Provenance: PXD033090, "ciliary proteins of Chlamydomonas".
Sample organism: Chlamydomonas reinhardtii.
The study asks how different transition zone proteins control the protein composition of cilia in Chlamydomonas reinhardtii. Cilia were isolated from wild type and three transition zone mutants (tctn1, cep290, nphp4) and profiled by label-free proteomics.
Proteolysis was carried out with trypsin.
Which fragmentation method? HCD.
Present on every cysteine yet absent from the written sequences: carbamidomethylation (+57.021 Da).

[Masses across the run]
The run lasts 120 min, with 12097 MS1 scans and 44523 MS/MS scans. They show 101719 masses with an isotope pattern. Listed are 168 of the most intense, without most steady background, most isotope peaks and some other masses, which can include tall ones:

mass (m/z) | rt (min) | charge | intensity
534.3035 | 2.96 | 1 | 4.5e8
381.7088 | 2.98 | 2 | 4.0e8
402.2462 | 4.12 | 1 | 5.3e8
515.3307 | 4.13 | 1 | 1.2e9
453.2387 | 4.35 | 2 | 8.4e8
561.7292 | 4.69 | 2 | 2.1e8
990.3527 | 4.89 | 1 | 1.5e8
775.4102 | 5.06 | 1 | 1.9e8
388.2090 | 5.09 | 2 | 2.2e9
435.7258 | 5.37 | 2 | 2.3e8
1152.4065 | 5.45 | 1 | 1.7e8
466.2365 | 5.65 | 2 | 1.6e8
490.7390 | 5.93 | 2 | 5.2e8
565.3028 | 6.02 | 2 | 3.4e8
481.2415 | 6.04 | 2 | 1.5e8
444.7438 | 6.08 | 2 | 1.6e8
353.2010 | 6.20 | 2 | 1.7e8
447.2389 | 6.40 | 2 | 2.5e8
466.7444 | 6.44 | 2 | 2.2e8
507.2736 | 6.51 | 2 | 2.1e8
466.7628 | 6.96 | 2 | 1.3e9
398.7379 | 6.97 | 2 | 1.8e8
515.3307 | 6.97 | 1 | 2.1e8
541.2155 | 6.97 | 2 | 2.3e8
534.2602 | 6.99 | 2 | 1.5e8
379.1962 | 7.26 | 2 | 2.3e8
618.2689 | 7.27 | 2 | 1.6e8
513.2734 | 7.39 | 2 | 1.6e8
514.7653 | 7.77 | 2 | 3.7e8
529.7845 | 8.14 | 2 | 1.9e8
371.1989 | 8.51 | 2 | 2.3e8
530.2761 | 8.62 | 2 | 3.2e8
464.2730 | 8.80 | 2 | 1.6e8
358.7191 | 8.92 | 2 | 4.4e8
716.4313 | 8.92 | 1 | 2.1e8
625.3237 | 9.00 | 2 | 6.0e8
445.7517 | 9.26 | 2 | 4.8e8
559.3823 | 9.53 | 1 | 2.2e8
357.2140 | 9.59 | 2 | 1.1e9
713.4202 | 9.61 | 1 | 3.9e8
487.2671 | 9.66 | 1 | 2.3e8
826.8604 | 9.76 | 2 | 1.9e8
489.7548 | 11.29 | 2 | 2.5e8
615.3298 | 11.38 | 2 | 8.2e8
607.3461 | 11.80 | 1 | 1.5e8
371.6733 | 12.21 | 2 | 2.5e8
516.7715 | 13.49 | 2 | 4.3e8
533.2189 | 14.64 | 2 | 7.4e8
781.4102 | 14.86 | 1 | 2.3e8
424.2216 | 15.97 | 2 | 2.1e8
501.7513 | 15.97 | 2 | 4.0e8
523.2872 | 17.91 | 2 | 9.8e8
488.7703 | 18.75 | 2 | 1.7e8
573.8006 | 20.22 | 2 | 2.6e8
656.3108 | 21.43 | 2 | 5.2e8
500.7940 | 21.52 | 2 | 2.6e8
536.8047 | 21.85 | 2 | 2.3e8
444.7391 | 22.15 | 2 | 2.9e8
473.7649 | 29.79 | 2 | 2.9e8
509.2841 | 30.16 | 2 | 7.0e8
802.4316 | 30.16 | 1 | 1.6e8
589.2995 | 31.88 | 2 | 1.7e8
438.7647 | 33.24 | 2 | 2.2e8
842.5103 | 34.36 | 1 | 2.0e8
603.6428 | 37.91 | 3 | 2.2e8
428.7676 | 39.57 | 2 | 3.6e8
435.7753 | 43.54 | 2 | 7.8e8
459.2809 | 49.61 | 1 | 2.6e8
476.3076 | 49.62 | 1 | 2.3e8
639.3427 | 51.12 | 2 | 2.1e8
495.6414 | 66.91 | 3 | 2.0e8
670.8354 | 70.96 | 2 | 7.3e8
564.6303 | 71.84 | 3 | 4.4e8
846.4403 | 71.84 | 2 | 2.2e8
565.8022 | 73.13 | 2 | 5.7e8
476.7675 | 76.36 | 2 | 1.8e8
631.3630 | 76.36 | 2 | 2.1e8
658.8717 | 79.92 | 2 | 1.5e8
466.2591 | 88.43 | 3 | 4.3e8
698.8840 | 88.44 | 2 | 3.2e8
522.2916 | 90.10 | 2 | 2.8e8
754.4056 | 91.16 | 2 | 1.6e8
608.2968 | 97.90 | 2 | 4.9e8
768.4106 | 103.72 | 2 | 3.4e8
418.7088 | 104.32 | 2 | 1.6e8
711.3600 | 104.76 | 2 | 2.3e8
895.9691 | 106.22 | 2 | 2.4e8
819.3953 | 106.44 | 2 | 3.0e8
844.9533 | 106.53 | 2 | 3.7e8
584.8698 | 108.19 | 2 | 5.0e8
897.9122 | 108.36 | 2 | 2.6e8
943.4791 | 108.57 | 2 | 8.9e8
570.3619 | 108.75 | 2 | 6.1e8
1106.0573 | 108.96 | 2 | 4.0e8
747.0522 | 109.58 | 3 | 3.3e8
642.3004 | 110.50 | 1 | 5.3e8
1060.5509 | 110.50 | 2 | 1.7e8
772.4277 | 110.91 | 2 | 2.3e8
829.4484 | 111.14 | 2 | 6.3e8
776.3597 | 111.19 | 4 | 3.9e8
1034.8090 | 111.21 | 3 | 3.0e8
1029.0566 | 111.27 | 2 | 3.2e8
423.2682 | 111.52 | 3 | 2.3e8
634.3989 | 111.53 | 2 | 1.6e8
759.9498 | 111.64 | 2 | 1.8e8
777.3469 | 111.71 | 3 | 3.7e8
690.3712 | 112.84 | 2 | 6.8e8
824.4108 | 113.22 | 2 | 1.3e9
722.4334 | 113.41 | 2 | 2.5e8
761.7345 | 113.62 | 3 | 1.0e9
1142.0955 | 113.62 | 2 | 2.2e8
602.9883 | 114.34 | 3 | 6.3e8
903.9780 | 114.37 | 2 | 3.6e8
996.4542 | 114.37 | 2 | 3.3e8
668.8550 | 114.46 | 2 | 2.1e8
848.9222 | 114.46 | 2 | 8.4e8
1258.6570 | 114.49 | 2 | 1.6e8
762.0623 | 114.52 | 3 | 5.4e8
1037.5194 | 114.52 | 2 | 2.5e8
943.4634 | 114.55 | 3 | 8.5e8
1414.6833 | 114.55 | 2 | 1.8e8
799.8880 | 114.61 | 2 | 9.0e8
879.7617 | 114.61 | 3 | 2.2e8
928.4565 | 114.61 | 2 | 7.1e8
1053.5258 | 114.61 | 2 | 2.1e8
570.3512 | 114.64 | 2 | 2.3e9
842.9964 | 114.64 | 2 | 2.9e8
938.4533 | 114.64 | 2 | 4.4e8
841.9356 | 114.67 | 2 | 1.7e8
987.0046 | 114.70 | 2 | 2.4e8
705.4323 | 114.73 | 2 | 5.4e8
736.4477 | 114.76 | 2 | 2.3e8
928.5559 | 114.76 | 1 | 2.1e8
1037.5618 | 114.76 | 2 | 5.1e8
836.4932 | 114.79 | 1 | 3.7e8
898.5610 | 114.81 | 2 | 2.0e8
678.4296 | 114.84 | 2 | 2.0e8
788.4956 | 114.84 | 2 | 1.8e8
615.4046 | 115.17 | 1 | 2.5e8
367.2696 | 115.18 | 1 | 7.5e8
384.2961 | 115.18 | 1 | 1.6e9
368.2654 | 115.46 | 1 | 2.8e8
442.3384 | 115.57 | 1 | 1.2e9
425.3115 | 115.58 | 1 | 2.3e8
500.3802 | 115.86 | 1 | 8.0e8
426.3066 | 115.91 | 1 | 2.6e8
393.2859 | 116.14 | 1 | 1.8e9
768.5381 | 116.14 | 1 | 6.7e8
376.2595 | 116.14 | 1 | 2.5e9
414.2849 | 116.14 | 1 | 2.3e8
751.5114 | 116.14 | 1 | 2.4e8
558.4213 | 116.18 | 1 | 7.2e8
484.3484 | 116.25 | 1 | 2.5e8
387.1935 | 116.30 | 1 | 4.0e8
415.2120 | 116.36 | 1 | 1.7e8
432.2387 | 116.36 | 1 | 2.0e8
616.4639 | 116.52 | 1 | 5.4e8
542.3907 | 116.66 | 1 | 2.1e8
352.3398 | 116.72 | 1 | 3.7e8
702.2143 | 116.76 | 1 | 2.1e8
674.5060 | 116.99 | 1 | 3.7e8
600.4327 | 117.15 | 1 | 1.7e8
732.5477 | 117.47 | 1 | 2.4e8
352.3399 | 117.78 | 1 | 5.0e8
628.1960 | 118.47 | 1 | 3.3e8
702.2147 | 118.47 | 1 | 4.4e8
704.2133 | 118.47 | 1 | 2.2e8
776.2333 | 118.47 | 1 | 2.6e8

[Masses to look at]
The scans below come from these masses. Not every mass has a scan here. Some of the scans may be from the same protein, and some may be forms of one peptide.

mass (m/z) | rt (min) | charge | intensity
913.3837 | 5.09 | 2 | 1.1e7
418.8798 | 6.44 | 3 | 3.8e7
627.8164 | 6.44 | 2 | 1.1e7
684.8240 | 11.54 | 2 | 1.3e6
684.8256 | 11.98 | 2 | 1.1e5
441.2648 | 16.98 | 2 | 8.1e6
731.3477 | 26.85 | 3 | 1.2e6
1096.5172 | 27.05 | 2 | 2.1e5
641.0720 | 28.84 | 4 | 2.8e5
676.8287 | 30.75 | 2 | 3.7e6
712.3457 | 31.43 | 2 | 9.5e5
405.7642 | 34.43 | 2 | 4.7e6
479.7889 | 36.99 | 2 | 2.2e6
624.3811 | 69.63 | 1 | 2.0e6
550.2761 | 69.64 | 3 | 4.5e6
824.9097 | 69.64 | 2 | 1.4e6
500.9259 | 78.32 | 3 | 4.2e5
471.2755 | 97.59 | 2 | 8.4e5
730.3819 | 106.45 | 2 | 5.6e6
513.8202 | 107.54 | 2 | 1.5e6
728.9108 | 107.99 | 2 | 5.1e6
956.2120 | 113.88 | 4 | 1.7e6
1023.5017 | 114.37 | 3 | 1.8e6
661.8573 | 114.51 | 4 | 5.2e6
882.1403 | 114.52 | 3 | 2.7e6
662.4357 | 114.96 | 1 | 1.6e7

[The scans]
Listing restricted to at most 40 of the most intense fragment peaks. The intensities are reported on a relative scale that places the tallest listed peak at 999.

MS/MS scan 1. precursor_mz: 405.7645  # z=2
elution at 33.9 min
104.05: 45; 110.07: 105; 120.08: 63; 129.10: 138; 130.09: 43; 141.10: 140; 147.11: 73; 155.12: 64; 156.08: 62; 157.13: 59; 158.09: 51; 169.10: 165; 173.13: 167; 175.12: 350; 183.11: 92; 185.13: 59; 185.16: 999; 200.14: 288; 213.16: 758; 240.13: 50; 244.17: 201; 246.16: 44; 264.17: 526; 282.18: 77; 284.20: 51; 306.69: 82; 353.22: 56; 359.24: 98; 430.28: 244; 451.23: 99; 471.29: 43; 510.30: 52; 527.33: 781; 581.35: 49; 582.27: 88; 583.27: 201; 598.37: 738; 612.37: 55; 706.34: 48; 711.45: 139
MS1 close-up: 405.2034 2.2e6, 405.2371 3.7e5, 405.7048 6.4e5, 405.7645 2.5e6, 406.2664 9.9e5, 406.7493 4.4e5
Fragment annotation: 185.16 a2+, 527.33 y5+, 213.16 b2+, 598.37 y6+, 264.17 y5++, 175.12 y1+, 430.28 y4+, 169.10 int. AP, 141.10 int. AP-CO, 711.45 y7+, 359.24 y3+, 282.18 int. LAP, 185.13 int. LA, 157.13 int. LA-CO, 353.22 int. LAPA, 510.30 y5-NH3+, 158.09 y1-NH3+, 284.20 b3+, 240.13 int. APA, 581.35 y6-NH3+, 246.16 y2+
Possible peptides:
1) VLAPALAR | 99%
Protein: Uncharacterized protein (CHLRE_12g495250v5, A0A2K3D212)

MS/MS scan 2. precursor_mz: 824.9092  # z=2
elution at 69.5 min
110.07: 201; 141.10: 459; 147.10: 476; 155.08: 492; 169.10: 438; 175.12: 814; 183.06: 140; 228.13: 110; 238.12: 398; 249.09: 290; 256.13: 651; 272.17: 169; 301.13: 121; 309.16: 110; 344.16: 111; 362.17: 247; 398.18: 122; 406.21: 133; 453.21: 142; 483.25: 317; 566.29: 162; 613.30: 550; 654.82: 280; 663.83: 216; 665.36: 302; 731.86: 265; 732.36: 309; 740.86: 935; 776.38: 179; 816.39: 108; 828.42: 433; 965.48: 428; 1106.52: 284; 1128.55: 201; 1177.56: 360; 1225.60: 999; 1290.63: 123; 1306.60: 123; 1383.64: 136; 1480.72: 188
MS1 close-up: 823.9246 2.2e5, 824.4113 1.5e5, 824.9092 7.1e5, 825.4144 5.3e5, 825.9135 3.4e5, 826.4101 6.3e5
Fragment annotation: 1225.60 y9+, 740.86 y12++, 175.12 y1+, 256.13 int. PGT, 613.30 y9++, 155.08 int. PG, 141.10 a2+, 169.10 b2+, 828.42 y6+, 965.48 y7+, 238.12 int. PGT-H2O, 483.25 y7++, 732.36 y12-H2O++ isotope, 665.36 y5+, 654.82 y10-H2O++, 731.86 y12-H2O++, 362.17 int. TPY, 663.83 y10++, 110.07 immonium H, 1128.55 y8+, 1480.72 y12+, 776.38 y13++, 566.29 y4+, 453.21 y3+, 406.21 b5-H2O+, 398.18 int. PYH, 301.13 int. YH, 344.16 int. TPY-H2O, 816.39 parent-NH3++
Possible peptides:
1) PAPGTPYHYVIYDR | 99%
Protein: Uncharacterized protein (CHLRE_12g495250v5, A0A2K3D212)

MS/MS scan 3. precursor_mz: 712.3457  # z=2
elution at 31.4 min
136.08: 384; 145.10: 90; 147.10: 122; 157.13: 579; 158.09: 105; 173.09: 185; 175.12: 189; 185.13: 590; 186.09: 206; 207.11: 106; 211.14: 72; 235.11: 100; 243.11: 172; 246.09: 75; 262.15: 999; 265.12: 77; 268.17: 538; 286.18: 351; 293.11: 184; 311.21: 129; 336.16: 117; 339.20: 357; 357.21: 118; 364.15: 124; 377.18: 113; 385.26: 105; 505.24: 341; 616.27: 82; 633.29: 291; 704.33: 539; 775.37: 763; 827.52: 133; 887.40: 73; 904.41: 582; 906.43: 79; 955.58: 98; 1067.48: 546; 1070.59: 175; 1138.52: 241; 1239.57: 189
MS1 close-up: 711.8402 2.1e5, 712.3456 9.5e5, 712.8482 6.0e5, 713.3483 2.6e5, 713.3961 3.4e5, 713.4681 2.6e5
Fragment annotation: 262.15 y2+, 775.37 y8+, 185.13 b2+, 904.41 y9+, 157.13 a2+, 1067.48 y10+, 704.33 y7+, 268.17 b3-H2O+, 136.08 immonium Y, 339.20 b4-H2O+, 286.18 b3+, 505.24 y5+, 633.29 y6+, 1138.52 y11+, 186.09 int. QG, 175.12 y1+, 1239.57 y12+, 173.09 int. TA, 293.11 int. YE, 364.15 int. AYE, 357.21 b4+, 336.16 int. TAY, 377.18 y3+, 207.11 int. AY-CO, 158.09 y1-NH3+, 235.11 int. AY, 145.10 int. TA-CO, 616.27 y6-NH3+, 265.12 int. YE-CO
Possible peptides:
1) ALTAYEAAQGADSR | 99%
Protein: Uncharacterized protein (CHLRE_12g495250v5, A0A2K3D212)

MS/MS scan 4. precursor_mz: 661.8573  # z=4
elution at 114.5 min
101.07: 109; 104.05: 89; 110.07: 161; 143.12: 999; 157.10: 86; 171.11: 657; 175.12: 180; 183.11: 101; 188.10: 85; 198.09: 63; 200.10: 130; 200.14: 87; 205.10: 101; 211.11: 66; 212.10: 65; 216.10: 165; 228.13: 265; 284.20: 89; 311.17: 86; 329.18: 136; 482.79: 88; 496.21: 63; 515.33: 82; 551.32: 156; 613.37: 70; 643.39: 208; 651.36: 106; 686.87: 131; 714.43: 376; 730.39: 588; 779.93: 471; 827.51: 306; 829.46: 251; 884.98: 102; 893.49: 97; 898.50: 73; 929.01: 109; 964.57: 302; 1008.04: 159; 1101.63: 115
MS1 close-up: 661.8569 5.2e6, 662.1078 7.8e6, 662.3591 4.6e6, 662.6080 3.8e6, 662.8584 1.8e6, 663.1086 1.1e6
Fragment annotation: 143.12 a2+, 171.11 b2+, 730.39 y15++, 779.93 y16++, 714.43 y8+, 827.51 y9+, 964.57 y10+, 228.13 int. LN, 829.46 y17++, 643.39 y7+, 175.12 y1+, 216.10 int. NT, 110.07 immonium H, 1008.04 y21++, 551.32 y11++, 329.18 int. LNT, 686.87 y14++, 200.10 int. AQ, 1101.63 y11+, 929.01 y19++, 101.07 immonium Q, 651.36 y13++, 884.98 y18-NH3++, 893.49 y18++, 104.05 immonium M, 284.20 b3+, 482.79 y10++, 200.14 int. LN-CO, 311.17 int. LNT-H2O, 188.10 int. NT-CO, 515.33 y5+, 198.09 int. NT-H2O
Possible peptides:
1) AVLNTMGTAQVVSAAEHHLAGAGALVR | 99%
Protein: Uncharacterized protein (CHLRE_11g468850v5, A0A2K3D882)

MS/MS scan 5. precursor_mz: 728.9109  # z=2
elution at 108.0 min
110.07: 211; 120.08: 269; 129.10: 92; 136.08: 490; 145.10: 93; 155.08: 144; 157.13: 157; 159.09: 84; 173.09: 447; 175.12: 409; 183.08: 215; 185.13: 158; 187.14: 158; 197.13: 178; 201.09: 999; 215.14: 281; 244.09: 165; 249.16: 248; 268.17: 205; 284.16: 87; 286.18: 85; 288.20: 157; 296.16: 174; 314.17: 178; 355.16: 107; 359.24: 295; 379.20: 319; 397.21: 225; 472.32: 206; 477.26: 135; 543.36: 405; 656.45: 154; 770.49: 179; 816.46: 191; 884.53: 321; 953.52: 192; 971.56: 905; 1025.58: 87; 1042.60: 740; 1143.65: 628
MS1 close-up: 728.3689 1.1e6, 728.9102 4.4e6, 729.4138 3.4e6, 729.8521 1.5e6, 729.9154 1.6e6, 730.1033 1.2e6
Fragment annotation: 201.09 b2+, 971.56 y9+, 1042.60 y10+, 1143.65 y11+, 173.09 a2+, 175.12 y1+, 543.36 y5+, 884.53 y8+, 359.24 y3+, 215.14 int. LT, 397.21 b4-H2O+, 183.08 b2-H2O+, 472.32 y4+, 770.49 y7+, 314.17 b3+, 197.13 int. LT-H2O, 296.16 b3-H2O+, 187.14 int. LT-CO, 185.13 int. AL, 288.20 y2+, 157.13 int. AL-CO, 656.45 y6+, 1025.58 y10-NH3+, 286.18 a3+
Possible peptides:
1) EALTASNNLALALR | 99%
Protein: Uncharacterized protein (CHLRE_12g495250v5, A0A2K3D212)

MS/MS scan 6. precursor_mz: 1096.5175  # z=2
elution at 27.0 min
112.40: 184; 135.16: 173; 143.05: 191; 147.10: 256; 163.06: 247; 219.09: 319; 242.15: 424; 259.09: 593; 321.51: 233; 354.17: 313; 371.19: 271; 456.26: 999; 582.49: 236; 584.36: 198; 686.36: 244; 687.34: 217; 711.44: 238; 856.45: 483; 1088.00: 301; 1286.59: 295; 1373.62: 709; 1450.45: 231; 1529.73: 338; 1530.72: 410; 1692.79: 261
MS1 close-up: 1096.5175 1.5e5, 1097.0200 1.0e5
Fragment annotation: 456.26 y4+, 1373.62 y13+, 259.09 b2+, 856.45 y8+, 242.15 int. LQ, 1530.72 y15+ isotope, 1529.73 y15+, 354.17 b3-H2O+, 1088.00 parent-NH3++, 1286.59 y12+, 371.19 int. ELQ, 1692.79 y16+
Possible peptides:
1) EELQYGVSNSNDGTNKPSPR | 90%
Protein: Uncharacterized protein (CHLRE_11g468850v5, A0A2K3D882)

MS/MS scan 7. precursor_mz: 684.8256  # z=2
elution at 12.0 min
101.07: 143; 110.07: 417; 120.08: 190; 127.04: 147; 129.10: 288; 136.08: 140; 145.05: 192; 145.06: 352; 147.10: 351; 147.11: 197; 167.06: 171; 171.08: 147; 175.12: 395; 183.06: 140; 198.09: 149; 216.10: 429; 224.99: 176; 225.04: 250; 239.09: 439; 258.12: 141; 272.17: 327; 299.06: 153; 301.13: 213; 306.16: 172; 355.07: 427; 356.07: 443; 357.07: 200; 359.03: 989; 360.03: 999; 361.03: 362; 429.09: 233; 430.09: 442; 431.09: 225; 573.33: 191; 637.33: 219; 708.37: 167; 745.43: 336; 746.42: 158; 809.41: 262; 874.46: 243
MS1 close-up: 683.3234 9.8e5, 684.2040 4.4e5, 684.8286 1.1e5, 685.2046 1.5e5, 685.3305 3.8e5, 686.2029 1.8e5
Fragment annotation: 216.10 b3+, 175.12 y1+, 145.06 b2+, 809.41 y7+, 874.46 y8-CH4SO+, 637.33 y5+, 573.33 y5-CH4SO+, 708.37 y6+, 198.09 b3-H2O+
Possible peptides:
1) SGANTETATTLM[Oxidation]R | 99%
Protein: Uncharacterized protein (CHLRE_11g468850v5, A0A2K3D882)

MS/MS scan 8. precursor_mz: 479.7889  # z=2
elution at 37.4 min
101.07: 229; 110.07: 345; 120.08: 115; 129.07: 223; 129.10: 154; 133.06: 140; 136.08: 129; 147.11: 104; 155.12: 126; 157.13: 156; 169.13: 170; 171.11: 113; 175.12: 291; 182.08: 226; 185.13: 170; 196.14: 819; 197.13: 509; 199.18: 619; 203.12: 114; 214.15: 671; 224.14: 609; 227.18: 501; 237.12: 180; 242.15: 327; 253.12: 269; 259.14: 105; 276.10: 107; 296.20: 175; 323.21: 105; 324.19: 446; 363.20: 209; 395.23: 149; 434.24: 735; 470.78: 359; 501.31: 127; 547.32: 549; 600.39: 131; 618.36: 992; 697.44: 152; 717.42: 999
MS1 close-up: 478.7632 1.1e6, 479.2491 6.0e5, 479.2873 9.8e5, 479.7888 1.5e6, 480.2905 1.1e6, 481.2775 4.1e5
Fragment annotation: 717.42 y7+, 618.36 y6+, 434.24 y4+, 214.15 a2+, 224.14 b2-H2O+, 547.32 y5+, 324.19 b3-NH3+, 470.78 parent-H2O++, 242.15 b2+, 175.12 y1+, 101.07 a1+, 363.20 y3+, 185.13 int. AL, 157.13 int. AL-CO, 395.23 b4-NH3+, 171.11 int. VA, 259.14 y2-NH3+, 323.21 b3-H2O+
Possible peptides:
1) QLVALASTR | 99%
Protein: Uncharacterized protein (CHLRE_11g468850v5, A0A2K3D882)

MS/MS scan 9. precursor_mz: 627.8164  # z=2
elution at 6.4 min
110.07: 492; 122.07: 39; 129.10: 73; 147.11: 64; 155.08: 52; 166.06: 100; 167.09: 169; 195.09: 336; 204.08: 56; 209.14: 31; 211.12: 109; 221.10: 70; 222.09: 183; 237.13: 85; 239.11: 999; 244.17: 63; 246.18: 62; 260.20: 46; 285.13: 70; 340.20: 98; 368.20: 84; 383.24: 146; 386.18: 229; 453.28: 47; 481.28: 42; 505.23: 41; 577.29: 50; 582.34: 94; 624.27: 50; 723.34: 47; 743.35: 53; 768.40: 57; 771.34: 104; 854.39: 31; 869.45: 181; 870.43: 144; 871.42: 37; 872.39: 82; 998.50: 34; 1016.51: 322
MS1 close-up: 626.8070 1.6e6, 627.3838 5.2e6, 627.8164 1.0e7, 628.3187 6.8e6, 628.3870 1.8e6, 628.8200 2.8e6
Fragment annotation: 239.11 b2+, 110.07 immonium H, 1016.51 y9+, 386.18 b3+, 869.45 y8+, 383.24 y3+, 211.12 a2+, 582.34 y5+, 237.13 int. HV, 872.39 b8+, 129.10 y1-H2O+, 285.13 int. HF, 221.10 b2-H2O+, 147.11 y1+, 246.18 y2+, 768.40 y7+, 577.29 y10++, 505.23 b9++, 998.50 y9-H2O+, 209.14 int. HV-CO, 854.39 b8-H2O+
Possible peptides:
1) THFTADAQHVK | 99%
Protein: Uncharacterized protein (CHLRE_12g495250v5, A0A2K3D212)

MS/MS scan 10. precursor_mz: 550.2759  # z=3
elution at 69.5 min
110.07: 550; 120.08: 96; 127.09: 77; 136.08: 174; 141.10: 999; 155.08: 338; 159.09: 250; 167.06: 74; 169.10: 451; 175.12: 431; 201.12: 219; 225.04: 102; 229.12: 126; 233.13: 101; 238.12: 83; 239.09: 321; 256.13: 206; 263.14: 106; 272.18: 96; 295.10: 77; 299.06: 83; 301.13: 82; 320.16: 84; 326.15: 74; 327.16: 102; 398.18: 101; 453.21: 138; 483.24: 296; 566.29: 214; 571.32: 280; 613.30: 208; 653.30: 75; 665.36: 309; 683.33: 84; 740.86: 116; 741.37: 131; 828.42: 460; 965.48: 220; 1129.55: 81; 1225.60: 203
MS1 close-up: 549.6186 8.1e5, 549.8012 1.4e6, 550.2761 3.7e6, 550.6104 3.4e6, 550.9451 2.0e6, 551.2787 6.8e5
Same neutral mass as scan 2, at another charge and at about the same time. Shared peaks include that scan's y4+, y5+, y6+, y7+, y7++, y9+, y9++ and y12++.
Fragment annotation: 141.10 a2+, 110.07 immonium H, 828.42 y6+, 169.10 b2+, 175.12 y1+, 155.08 int. PG, 665.36 y5+, 483.24 y7++, 965.48 y7+, 566.29 y4+, 613.30 y9++, 256.13 int. PGT, 1225.60 y9+, 136.08 immonium Y, 453.21 y3+, 741.37 y12++ isotope, 740.86 y12++, 263.14 int. YV, 398.18 int. PYH, 683.33 y11-H2O++, 238.12 int. PGT-H2O, 301.13 int. YH, 127.09 int. PG-CO, 653.30 int. PGTPYH
Possible peptides:
1) PAPGTPYHYVIYDR | 99%
Protein: Uncharacterized protein (CHLRE_12g495250v5, A0A2K3D212)

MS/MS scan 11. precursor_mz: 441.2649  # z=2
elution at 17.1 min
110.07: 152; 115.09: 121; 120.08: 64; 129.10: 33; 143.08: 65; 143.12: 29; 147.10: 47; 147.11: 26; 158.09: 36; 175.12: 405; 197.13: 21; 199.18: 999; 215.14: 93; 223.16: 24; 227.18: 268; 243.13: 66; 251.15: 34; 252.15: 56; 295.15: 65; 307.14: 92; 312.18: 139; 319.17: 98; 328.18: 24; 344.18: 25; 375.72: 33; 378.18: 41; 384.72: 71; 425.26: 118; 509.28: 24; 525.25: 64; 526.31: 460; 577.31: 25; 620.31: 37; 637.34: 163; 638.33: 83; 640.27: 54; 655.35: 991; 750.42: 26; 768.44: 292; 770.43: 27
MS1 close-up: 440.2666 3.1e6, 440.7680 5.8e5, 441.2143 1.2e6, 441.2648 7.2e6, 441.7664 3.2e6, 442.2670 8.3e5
Fragment annotation: 199.18 a2+, 655.35 y5+, 526.31 y4+, 175.12 y1+, 768.44 y6+, 227.18 b2+, 637.34 y5-H2O+, 110.07 immonium H, 312.18 y2+, 425.26 y3+, 319.17 y5-H2O++, 215.14 int. TL, 384.72 y6++, 243.13 int. LE, 295.15 y2-NH3+, 158.09 y1-NH3+, 251.15 int. LH, 375.72 y6-H2O++, 750.42 y6-H2O+, 344.18 int. LET, 223.16 int. LH-CO, 509.28 y4-NH3+, 328.18 y5++, 197.13 int. TL-H2O
Possible peptides:
1) LLETLHR | 99%
Protein: Uncharacterized protein (CHLRE_12g495250v5, A0A2K3D212)

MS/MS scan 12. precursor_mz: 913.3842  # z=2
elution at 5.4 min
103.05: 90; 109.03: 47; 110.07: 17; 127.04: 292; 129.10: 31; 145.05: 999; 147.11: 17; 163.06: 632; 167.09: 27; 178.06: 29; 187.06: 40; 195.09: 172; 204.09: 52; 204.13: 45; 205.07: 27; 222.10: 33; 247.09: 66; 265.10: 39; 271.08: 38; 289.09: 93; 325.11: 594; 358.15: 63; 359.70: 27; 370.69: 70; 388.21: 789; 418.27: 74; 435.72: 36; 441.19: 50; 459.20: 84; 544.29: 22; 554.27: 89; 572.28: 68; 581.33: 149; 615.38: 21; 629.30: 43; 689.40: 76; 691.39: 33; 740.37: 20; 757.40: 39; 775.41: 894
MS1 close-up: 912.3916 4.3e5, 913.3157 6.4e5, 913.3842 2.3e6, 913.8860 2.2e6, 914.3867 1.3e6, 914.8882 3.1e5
Fragment annotation: none made
Possible peptides: no confident match

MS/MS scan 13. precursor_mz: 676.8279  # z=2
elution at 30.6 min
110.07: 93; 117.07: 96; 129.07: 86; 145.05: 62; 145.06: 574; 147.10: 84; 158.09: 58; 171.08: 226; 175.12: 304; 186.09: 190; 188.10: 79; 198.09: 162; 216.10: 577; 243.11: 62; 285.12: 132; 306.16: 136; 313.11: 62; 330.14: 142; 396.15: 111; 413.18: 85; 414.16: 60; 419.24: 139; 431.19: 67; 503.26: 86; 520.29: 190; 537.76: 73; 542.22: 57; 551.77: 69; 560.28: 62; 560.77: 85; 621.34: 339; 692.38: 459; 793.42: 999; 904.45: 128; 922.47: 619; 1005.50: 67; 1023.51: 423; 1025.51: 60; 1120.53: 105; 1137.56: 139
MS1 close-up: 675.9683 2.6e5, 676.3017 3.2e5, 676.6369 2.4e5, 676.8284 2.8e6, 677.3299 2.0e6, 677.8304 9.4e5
Against scan 7, this peptide measures about 16.00 Da lighter. Shared peaks include that scan's b2+, b3+ and y1+. Moved by the same mass: that scan's y5+ to 621.34, y6+ to 692.38, y7+ to 793.42.
Fragment annotation: 793.42 y7+, 922.47 y8+, 216.10 b3+, 145.06 b2+, 692.38 y6+, 1023.51 y9+, 621.34 y5+, 175.12 y1+, 520.29 y4+, 186.09 int. AN, 198.09 b3-H2O+, 330.14 b4+, 419.24 y3+, 1137.56 y10+, 306.16 y2+, 904.45 y8-H2O+, 1120.53 y10-NH3+, 117.07 a2+, 129.07 int. GA, 560.77 y10-NH3++, 413.18 b5-H2O+, 188.10 a3+, 1005.50 y9-H2O+, 431.19 b5+, 313.11 b4-NH3+, 243.11 int. GAN, 414.16 b5-NH3+, 158.09 y1-NH3+, 542.22 b6-H2O+
Possible peptides:
1) SGANTETATTLMR | 99%
Protein: Uncharacterized protein (CHLRE_11g468850v5, A0A2K3D882)

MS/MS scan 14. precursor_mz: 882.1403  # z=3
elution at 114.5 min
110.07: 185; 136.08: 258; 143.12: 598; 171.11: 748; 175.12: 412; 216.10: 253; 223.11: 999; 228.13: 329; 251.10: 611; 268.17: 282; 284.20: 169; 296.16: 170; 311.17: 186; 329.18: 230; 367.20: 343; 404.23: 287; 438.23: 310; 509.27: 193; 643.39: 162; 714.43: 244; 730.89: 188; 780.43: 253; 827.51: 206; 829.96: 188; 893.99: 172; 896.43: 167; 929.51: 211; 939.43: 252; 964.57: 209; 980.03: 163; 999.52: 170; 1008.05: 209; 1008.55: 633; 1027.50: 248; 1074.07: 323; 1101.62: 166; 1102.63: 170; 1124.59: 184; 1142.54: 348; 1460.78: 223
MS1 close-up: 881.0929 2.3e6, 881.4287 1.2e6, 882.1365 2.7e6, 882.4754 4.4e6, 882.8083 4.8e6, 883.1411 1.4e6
The same neutral mass as scan 4, at another charge and at about the same time. The peaks in common include scan 4's b3+, y1+, y7+, y8+, y9+, y10+, y11+ and y21++.
Fragment annotation: 171.11 b2+, 143.12 a2+, 175.12 y1+, 714.43 y8+, 329.18 int. LNT, 1008.05 y21++, 964.57 y10+, 827.51 y9+, 311.17 int. LNT-H2O, 110.07 immonium H, 999.52 y21-NH3++, 1102.63 y11+ isotope, 284.20 b3+, 1101.62 y11+, 643.39 y7+
Possible peptides:
1) AVLNTMGTAQVVSAAEHHLAGAGALVR | 90%
Protein: Uncharacterized protein (CHLRE_11g468850v5, A0A2K3D882)

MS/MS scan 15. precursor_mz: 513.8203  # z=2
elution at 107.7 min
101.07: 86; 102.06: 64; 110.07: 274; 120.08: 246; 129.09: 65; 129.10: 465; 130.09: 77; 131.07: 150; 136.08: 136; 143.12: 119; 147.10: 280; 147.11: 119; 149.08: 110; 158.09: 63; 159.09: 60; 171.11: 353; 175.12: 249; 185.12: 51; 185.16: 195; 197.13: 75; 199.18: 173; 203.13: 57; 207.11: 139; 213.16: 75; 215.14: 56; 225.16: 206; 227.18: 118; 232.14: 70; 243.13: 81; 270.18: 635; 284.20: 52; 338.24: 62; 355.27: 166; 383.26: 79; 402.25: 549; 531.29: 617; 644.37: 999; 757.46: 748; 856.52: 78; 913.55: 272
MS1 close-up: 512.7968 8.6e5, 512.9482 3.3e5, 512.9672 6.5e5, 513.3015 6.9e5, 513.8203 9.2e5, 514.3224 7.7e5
Fragment annotation: 644.37 y6+, 757.46 y7+, 270.18 b3+, 531.29 y5+, 402.25 y4+, 171.11 b2+, 913.55 y9+, 175.12 y1+, 185.16 int. VI-CO, 199.18 int. IL-CO, 355.27 a4+, 143.12 a2+, 227.18 int. IL, 243.13 int. LE, 383.26 b4+, 856.52 y8+, 213.16 int. VI, 232.14 y2+, 102.06 immonium E, 158.09 y1-NH3+, 215.14 int. LE-CO
Possible peptides:
1) LGVILEGLGR | 99%
Protein: Uncharacterized protein (CHLRE_12g495250v5, A0A2K3D212)

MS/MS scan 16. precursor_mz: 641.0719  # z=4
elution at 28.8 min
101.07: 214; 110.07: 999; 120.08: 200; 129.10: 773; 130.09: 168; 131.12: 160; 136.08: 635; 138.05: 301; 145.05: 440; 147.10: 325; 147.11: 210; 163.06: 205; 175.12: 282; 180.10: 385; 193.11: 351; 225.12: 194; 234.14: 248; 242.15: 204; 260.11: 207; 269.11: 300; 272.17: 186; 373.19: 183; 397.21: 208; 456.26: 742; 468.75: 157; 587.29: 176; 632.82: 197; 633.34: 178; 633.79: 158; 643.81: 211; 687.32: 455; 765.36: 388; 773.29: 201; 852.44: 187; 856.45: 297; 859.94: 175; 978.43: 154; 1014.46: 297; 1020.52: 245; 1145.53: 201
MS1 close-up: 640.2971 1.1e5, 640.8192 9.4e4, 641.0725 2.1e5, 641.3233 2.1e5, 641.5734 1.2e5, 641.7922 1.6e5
Fragment annotation: 456.26 y4+, 136.08 immonium Y, 687.32 y13++, 765.36 y15++, 180.10 y3++, 856.45 y8+, 175.12 y1+, 101.07 immonium Q, 643.81 y12++, 242.15 b2+, 1145.53 b21++, 225.12 b2-NH3+, 852.44 b7-NH3+, 272.17 y2+
Possible peptides:
1) IQKEELQYGVSNSNDGTNKPSPR | 90%
Protein: Uncharacterized protein (CHLRE_11g468850v5, A0A2K3D882)

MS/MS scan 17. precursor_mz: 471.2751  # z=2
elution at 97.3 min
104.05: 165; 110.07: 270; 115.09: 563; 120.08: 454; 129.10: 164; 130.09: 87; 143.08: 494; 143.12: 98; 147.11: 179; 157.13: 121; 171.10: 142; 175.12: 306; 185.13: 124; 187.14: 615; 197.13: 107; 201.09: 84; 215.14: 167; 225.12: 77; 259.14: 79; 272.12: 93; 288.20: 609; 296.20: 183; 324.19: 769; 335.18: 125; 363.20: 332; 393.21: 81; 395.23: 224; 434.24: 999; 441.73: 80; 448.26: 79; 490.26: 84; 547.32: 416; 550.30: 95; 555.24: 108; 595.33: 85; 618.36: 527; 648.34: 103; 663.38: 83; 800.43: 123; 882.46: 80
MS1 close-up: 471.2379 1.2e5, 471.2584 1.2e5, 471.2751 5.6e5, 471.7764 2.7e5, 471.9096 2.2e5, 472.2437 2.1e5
Against scan 8, this peptide measures about 17.03 Da lighter. Recurring here: that scan's y1+, y3+, y4+, y5+ and y6+. Moved by the same mass: scan 8's b2+ to 225.12.
Fragment annotation: 434.24 y4+, 324.19 b3+, 618.36 y6+, 547.32 y5+, 363.20 y3+, 175.12 y1+, 395.23 b4+, 296.20 a3+, 185.13 int. AL, 157.13 int. AL-CO, 197.13 a2+, 259.14 y2-NH3+, 225.12 b2+
Possible peptides:
1) [Gln->pyro-Glu]-QLVALASTR | 99%
Protein: Uncharacterized protein (CHLRE_11g468850v5, A0A2K3D882)

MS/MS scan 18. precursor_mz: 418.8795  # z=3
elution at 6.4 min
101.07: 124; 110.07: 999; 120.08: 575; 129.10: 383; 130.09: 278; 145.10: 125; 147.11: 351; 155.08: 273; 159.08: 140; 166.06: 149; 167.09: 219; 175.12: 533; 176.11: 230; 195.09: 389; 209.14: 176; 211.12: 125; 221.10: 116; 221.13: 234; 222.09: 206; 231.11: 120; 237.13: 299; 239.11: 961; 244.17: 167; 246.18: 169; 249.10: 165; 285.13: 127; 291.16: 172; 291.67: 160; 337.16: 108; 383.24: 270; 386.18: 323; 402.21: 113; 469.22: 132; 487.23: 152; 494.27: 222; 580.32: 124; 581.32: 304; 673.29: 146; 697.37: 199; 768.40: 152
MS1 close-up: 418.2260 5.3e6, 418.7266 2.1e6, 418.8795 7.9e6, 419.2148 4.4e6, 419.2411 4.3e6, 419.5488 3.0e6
The same neutral mass as scan 9, at another charge and at about the same time. The peaks in common include scan 9's b2+, b3+, y1+, y2+, y3+ and y7+.
Fragment annotation: 110.07 immonium H, 239.11 b2+, 120.08 immonium F, 129.10 y1-H2O+, 147.11 y1+, 386.18 b3+, 237.13 int. HV, 130.09 y1-NH3+, 383.24 y3+, 494.27 y4-NH3+, 697.37 y6+, 209.14 int. HV-CO, 246.18 y2+, 291.67 y5++, 487.23 b4+, 768.40 y7+, 673.29 b6+, 469.22 b4-H2O+, 285.13 int. HF, 211.12 a2+, 101.07 immonium Q, 221.10 b2-H2O+, 337.16 int. AQH
Possible peptides:
1) THFTADAQHVK | 99%
Protein: Uncharacterized protein (CHLRE_12g495250v5, A0A2K3D212)

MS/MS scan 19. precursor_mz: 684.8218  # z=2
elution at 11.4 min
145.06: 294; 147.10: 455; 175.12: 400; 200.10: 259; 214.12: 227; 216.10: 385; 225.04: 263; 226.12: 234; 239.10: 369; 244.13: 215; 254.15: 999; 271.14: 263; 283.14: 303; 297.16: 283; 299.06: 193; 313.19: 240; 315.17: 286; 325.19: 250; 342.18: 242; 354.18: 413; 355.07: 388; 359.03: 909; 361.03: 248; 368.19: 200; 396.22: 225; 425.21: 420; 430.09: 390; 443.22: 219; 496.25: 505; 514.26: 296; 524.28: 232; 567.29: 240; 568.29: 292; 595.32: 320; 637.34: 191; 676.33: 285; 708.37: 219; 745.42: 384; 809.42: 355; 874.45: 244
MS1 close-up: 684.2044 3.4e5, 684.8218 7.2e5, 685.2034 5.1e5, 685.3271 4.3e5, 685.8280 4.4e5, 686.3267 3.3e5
Same precursor as scan 7. Shared peaks include scan 7's b2+, b3+, y1+, y5+, y6+ and y7+.
Fragment annotation: 175.12 y1+, 216.10 b3+, 745.42 y7-CH4SO+, 809.42 y7+, 145.06 b2+, 708.37 y6+, 637.34 y5+
Possible peptides:
1) SGANTETATTLM[Oxidation]R | 90%
Protein: Uncharacterized protein (CHLRE_11g468850v5, A0A2K3D882)

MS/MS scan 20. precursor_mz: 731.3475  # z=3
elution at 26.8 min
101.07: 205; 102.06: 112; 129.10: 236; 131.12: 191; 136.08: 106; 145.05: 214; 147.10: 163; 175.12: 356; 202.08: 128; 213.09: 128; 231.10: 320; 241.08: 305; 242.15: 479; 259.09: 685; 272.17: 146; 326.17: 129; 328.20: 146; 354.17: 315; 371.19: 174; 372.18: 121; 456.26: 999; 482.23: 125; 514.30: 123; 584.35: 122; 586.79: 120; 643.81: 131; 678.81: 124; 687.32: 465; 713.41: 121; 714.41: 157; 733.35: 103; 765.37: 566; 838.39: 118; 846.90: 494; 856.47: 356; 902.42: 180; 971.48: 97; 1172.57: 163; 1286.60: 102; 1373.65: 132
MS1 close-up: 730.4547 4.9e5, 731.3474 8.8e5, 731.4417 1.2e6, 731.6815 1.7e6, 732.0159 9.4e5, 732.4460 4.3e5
Same neutral mass as scan 6, in a different charge state and at about the same time. Shared peaks include that scan's b2+, y4+, y8+ and y12+.
Fragment annotation: 456.26 y4+, 259.09 b2+, 765.37 y15++, 846.90 y16++, 242.15 int. LQ, 687.32 y13++, 175.12 y1+, 856.47 y8+, 231.10 a2+, 354.17 b3-H2O+, 241.08 b2-H2O+, 101.07 immonium Q, 902.42 y17-NH3++, 371.19 int. ELQ, 1172.57 y11+, 272.17 y2+, 1373.65 y13+, 643.81 y12++, 202.08 int. SN, 482.23 b4-H2O+, 678.81 y13-NH3++, 584.35 y5+, 372.18 b3+, 586.79 y11++, 838.39 y16-NH3++, 102.06 a1+, 136.08 immonium Y, 1286.60 y12+, 971.48 y9+
Possible peptides:
1) EELQYGVSNSNDGTNKPSPR | 99%
Protein: Uncharacterized protein (CHLRE_11g468850v5, A0A2K3D882)

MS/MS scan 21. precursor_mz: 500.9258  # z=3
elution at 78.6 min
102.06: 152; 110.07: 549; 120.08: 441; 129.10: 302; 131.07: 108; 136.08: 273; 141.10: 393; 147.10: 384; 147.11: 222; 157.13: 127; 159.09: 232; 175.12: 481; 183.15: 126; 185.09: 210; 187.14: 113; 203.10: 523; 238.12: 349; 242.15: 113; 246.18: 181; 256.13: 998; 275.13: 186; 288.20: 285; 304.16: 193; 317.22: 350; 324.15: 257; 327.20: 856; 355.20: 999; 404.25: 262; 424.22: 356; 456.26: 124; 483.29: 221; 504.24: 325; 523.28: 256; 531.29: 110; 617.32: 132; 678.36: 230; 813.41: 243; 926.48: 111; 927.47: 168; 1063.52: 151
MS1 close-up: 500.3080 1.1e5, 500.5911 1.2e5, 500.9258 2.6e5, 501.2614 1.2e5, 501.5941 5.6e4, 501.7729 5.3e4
Fragment annotation: 175.12 y1+, 504.24 y4+, 813.41 b7+, 304.16 y2+, 102.06 immonium E, 617.32 y5+, 456.26 b4+
Possible peptides:
1) RLEGLEDALAEER | 90%
Protein: Uncharacterized protein (CHLRE_11g468850v5, A0A2K3D882)

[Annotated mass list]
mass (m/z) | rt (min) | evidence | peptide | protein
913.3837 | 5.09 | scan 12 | unlabelled | -
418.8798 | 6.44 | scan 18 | THFTADAQHVK | Uncharacterized protein (A0A2K3D212)
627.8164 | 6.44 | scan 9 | THFTADAQHVK | Uncharacterized protein (A0A2K3D212)
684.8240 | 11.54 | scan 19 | SGANTETATTLM[Oxidation]R | Uncharacterized protein (A0A2K3D882)
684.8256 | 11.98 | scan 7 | SGANTETATTLM[Oxidation]R | Uncharacterized protein (A0A2K3D882)
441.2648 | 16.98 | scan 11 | LLETLHR | Uncharacterized protein (A0A2K3D212)
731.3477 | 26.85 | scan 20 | EELQYGVSNSNDGTNKPSPR | Uncharacterized protein (A0A2K3D882)
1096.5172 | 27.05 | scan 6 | EELQYGVSNSNDGTNKPSPR | Uncharacterized protein (A0A2K3D882)
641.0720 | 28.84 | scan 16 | IQKEELQYGVSNSNDGTNKPSPR | Uncharacterized protein (A0A2K3D882)
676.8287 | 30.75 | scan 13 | SGANTETATTLMR | Uncharacterized protein (A0A2K3D882)
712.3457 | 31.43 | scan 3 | ALTAYEAAQGADSR | Uncharacterized protein (A0A2K3D212)
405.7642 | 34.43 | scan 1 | VLAPALAR | Uncharacterized protein (A0A2K3D212)
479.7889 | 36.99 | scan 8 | QLVALASTR | Uncharacterized protein (A0A2K3D882)
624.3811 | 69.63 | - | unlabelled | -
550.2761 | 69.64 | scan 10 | PAPGTPYHYVIYDR | Uncharacterized protein (A0A2K3D212)
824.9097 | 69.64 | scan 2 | PAPGTPYHYVIYDR | Uncharacterized protein (A0A2K3D212)
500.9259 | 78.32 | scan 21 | RLEGLEDALAEER | Uncharacterized protein (A0A2K3D882)
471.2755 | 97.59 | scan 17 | [Gln->pyro-Glu]-QLVALASTR | Uncharacterized protein (A0A2K3D882)
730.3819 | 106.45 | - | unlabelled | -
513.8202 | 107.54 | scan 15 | LGVILEGLGR | Uncharacterized protein (A0A2K3D212)
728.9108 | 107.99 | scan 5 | EALTASNNLALALR | Uncharacterized protein (A0A2K3D212)
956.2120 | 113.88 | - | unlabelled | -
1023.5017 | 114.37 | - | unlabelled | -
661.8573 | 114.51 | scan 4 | AVLNTMGTAQVVSAAEHHLAGAGALVR | Uncharacterized protein (A0A2K3D882)
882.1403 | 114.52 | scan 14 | AVLNTMGTAQVVSAAEHHLAGAGALVR | Uncharacterized protein (A0A2K3D882)
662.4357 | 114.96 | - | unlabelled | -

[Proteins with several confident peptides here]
- Scans 1, 2, 3, 5, 9, 10, 11, 15 and 18: 7 peptides of Uncharacterized protein (CHLRE_12g495250v5, A0A2K3D212). These scans cover residues 130-137, 164-177, 190-200, 389-395, 490-517 and 680-689 of its 730 residues.
- Scans 4, 6, 7, 8, 13, 14, 16, 17, 19, 20 and 21: 6 peptides of Uncharacterized protein (CHLRE_11g468850v5, A0A2K3D882). These scans cover residues 14-36, 40-66, 102-127 and 139-147 of its 150 residues.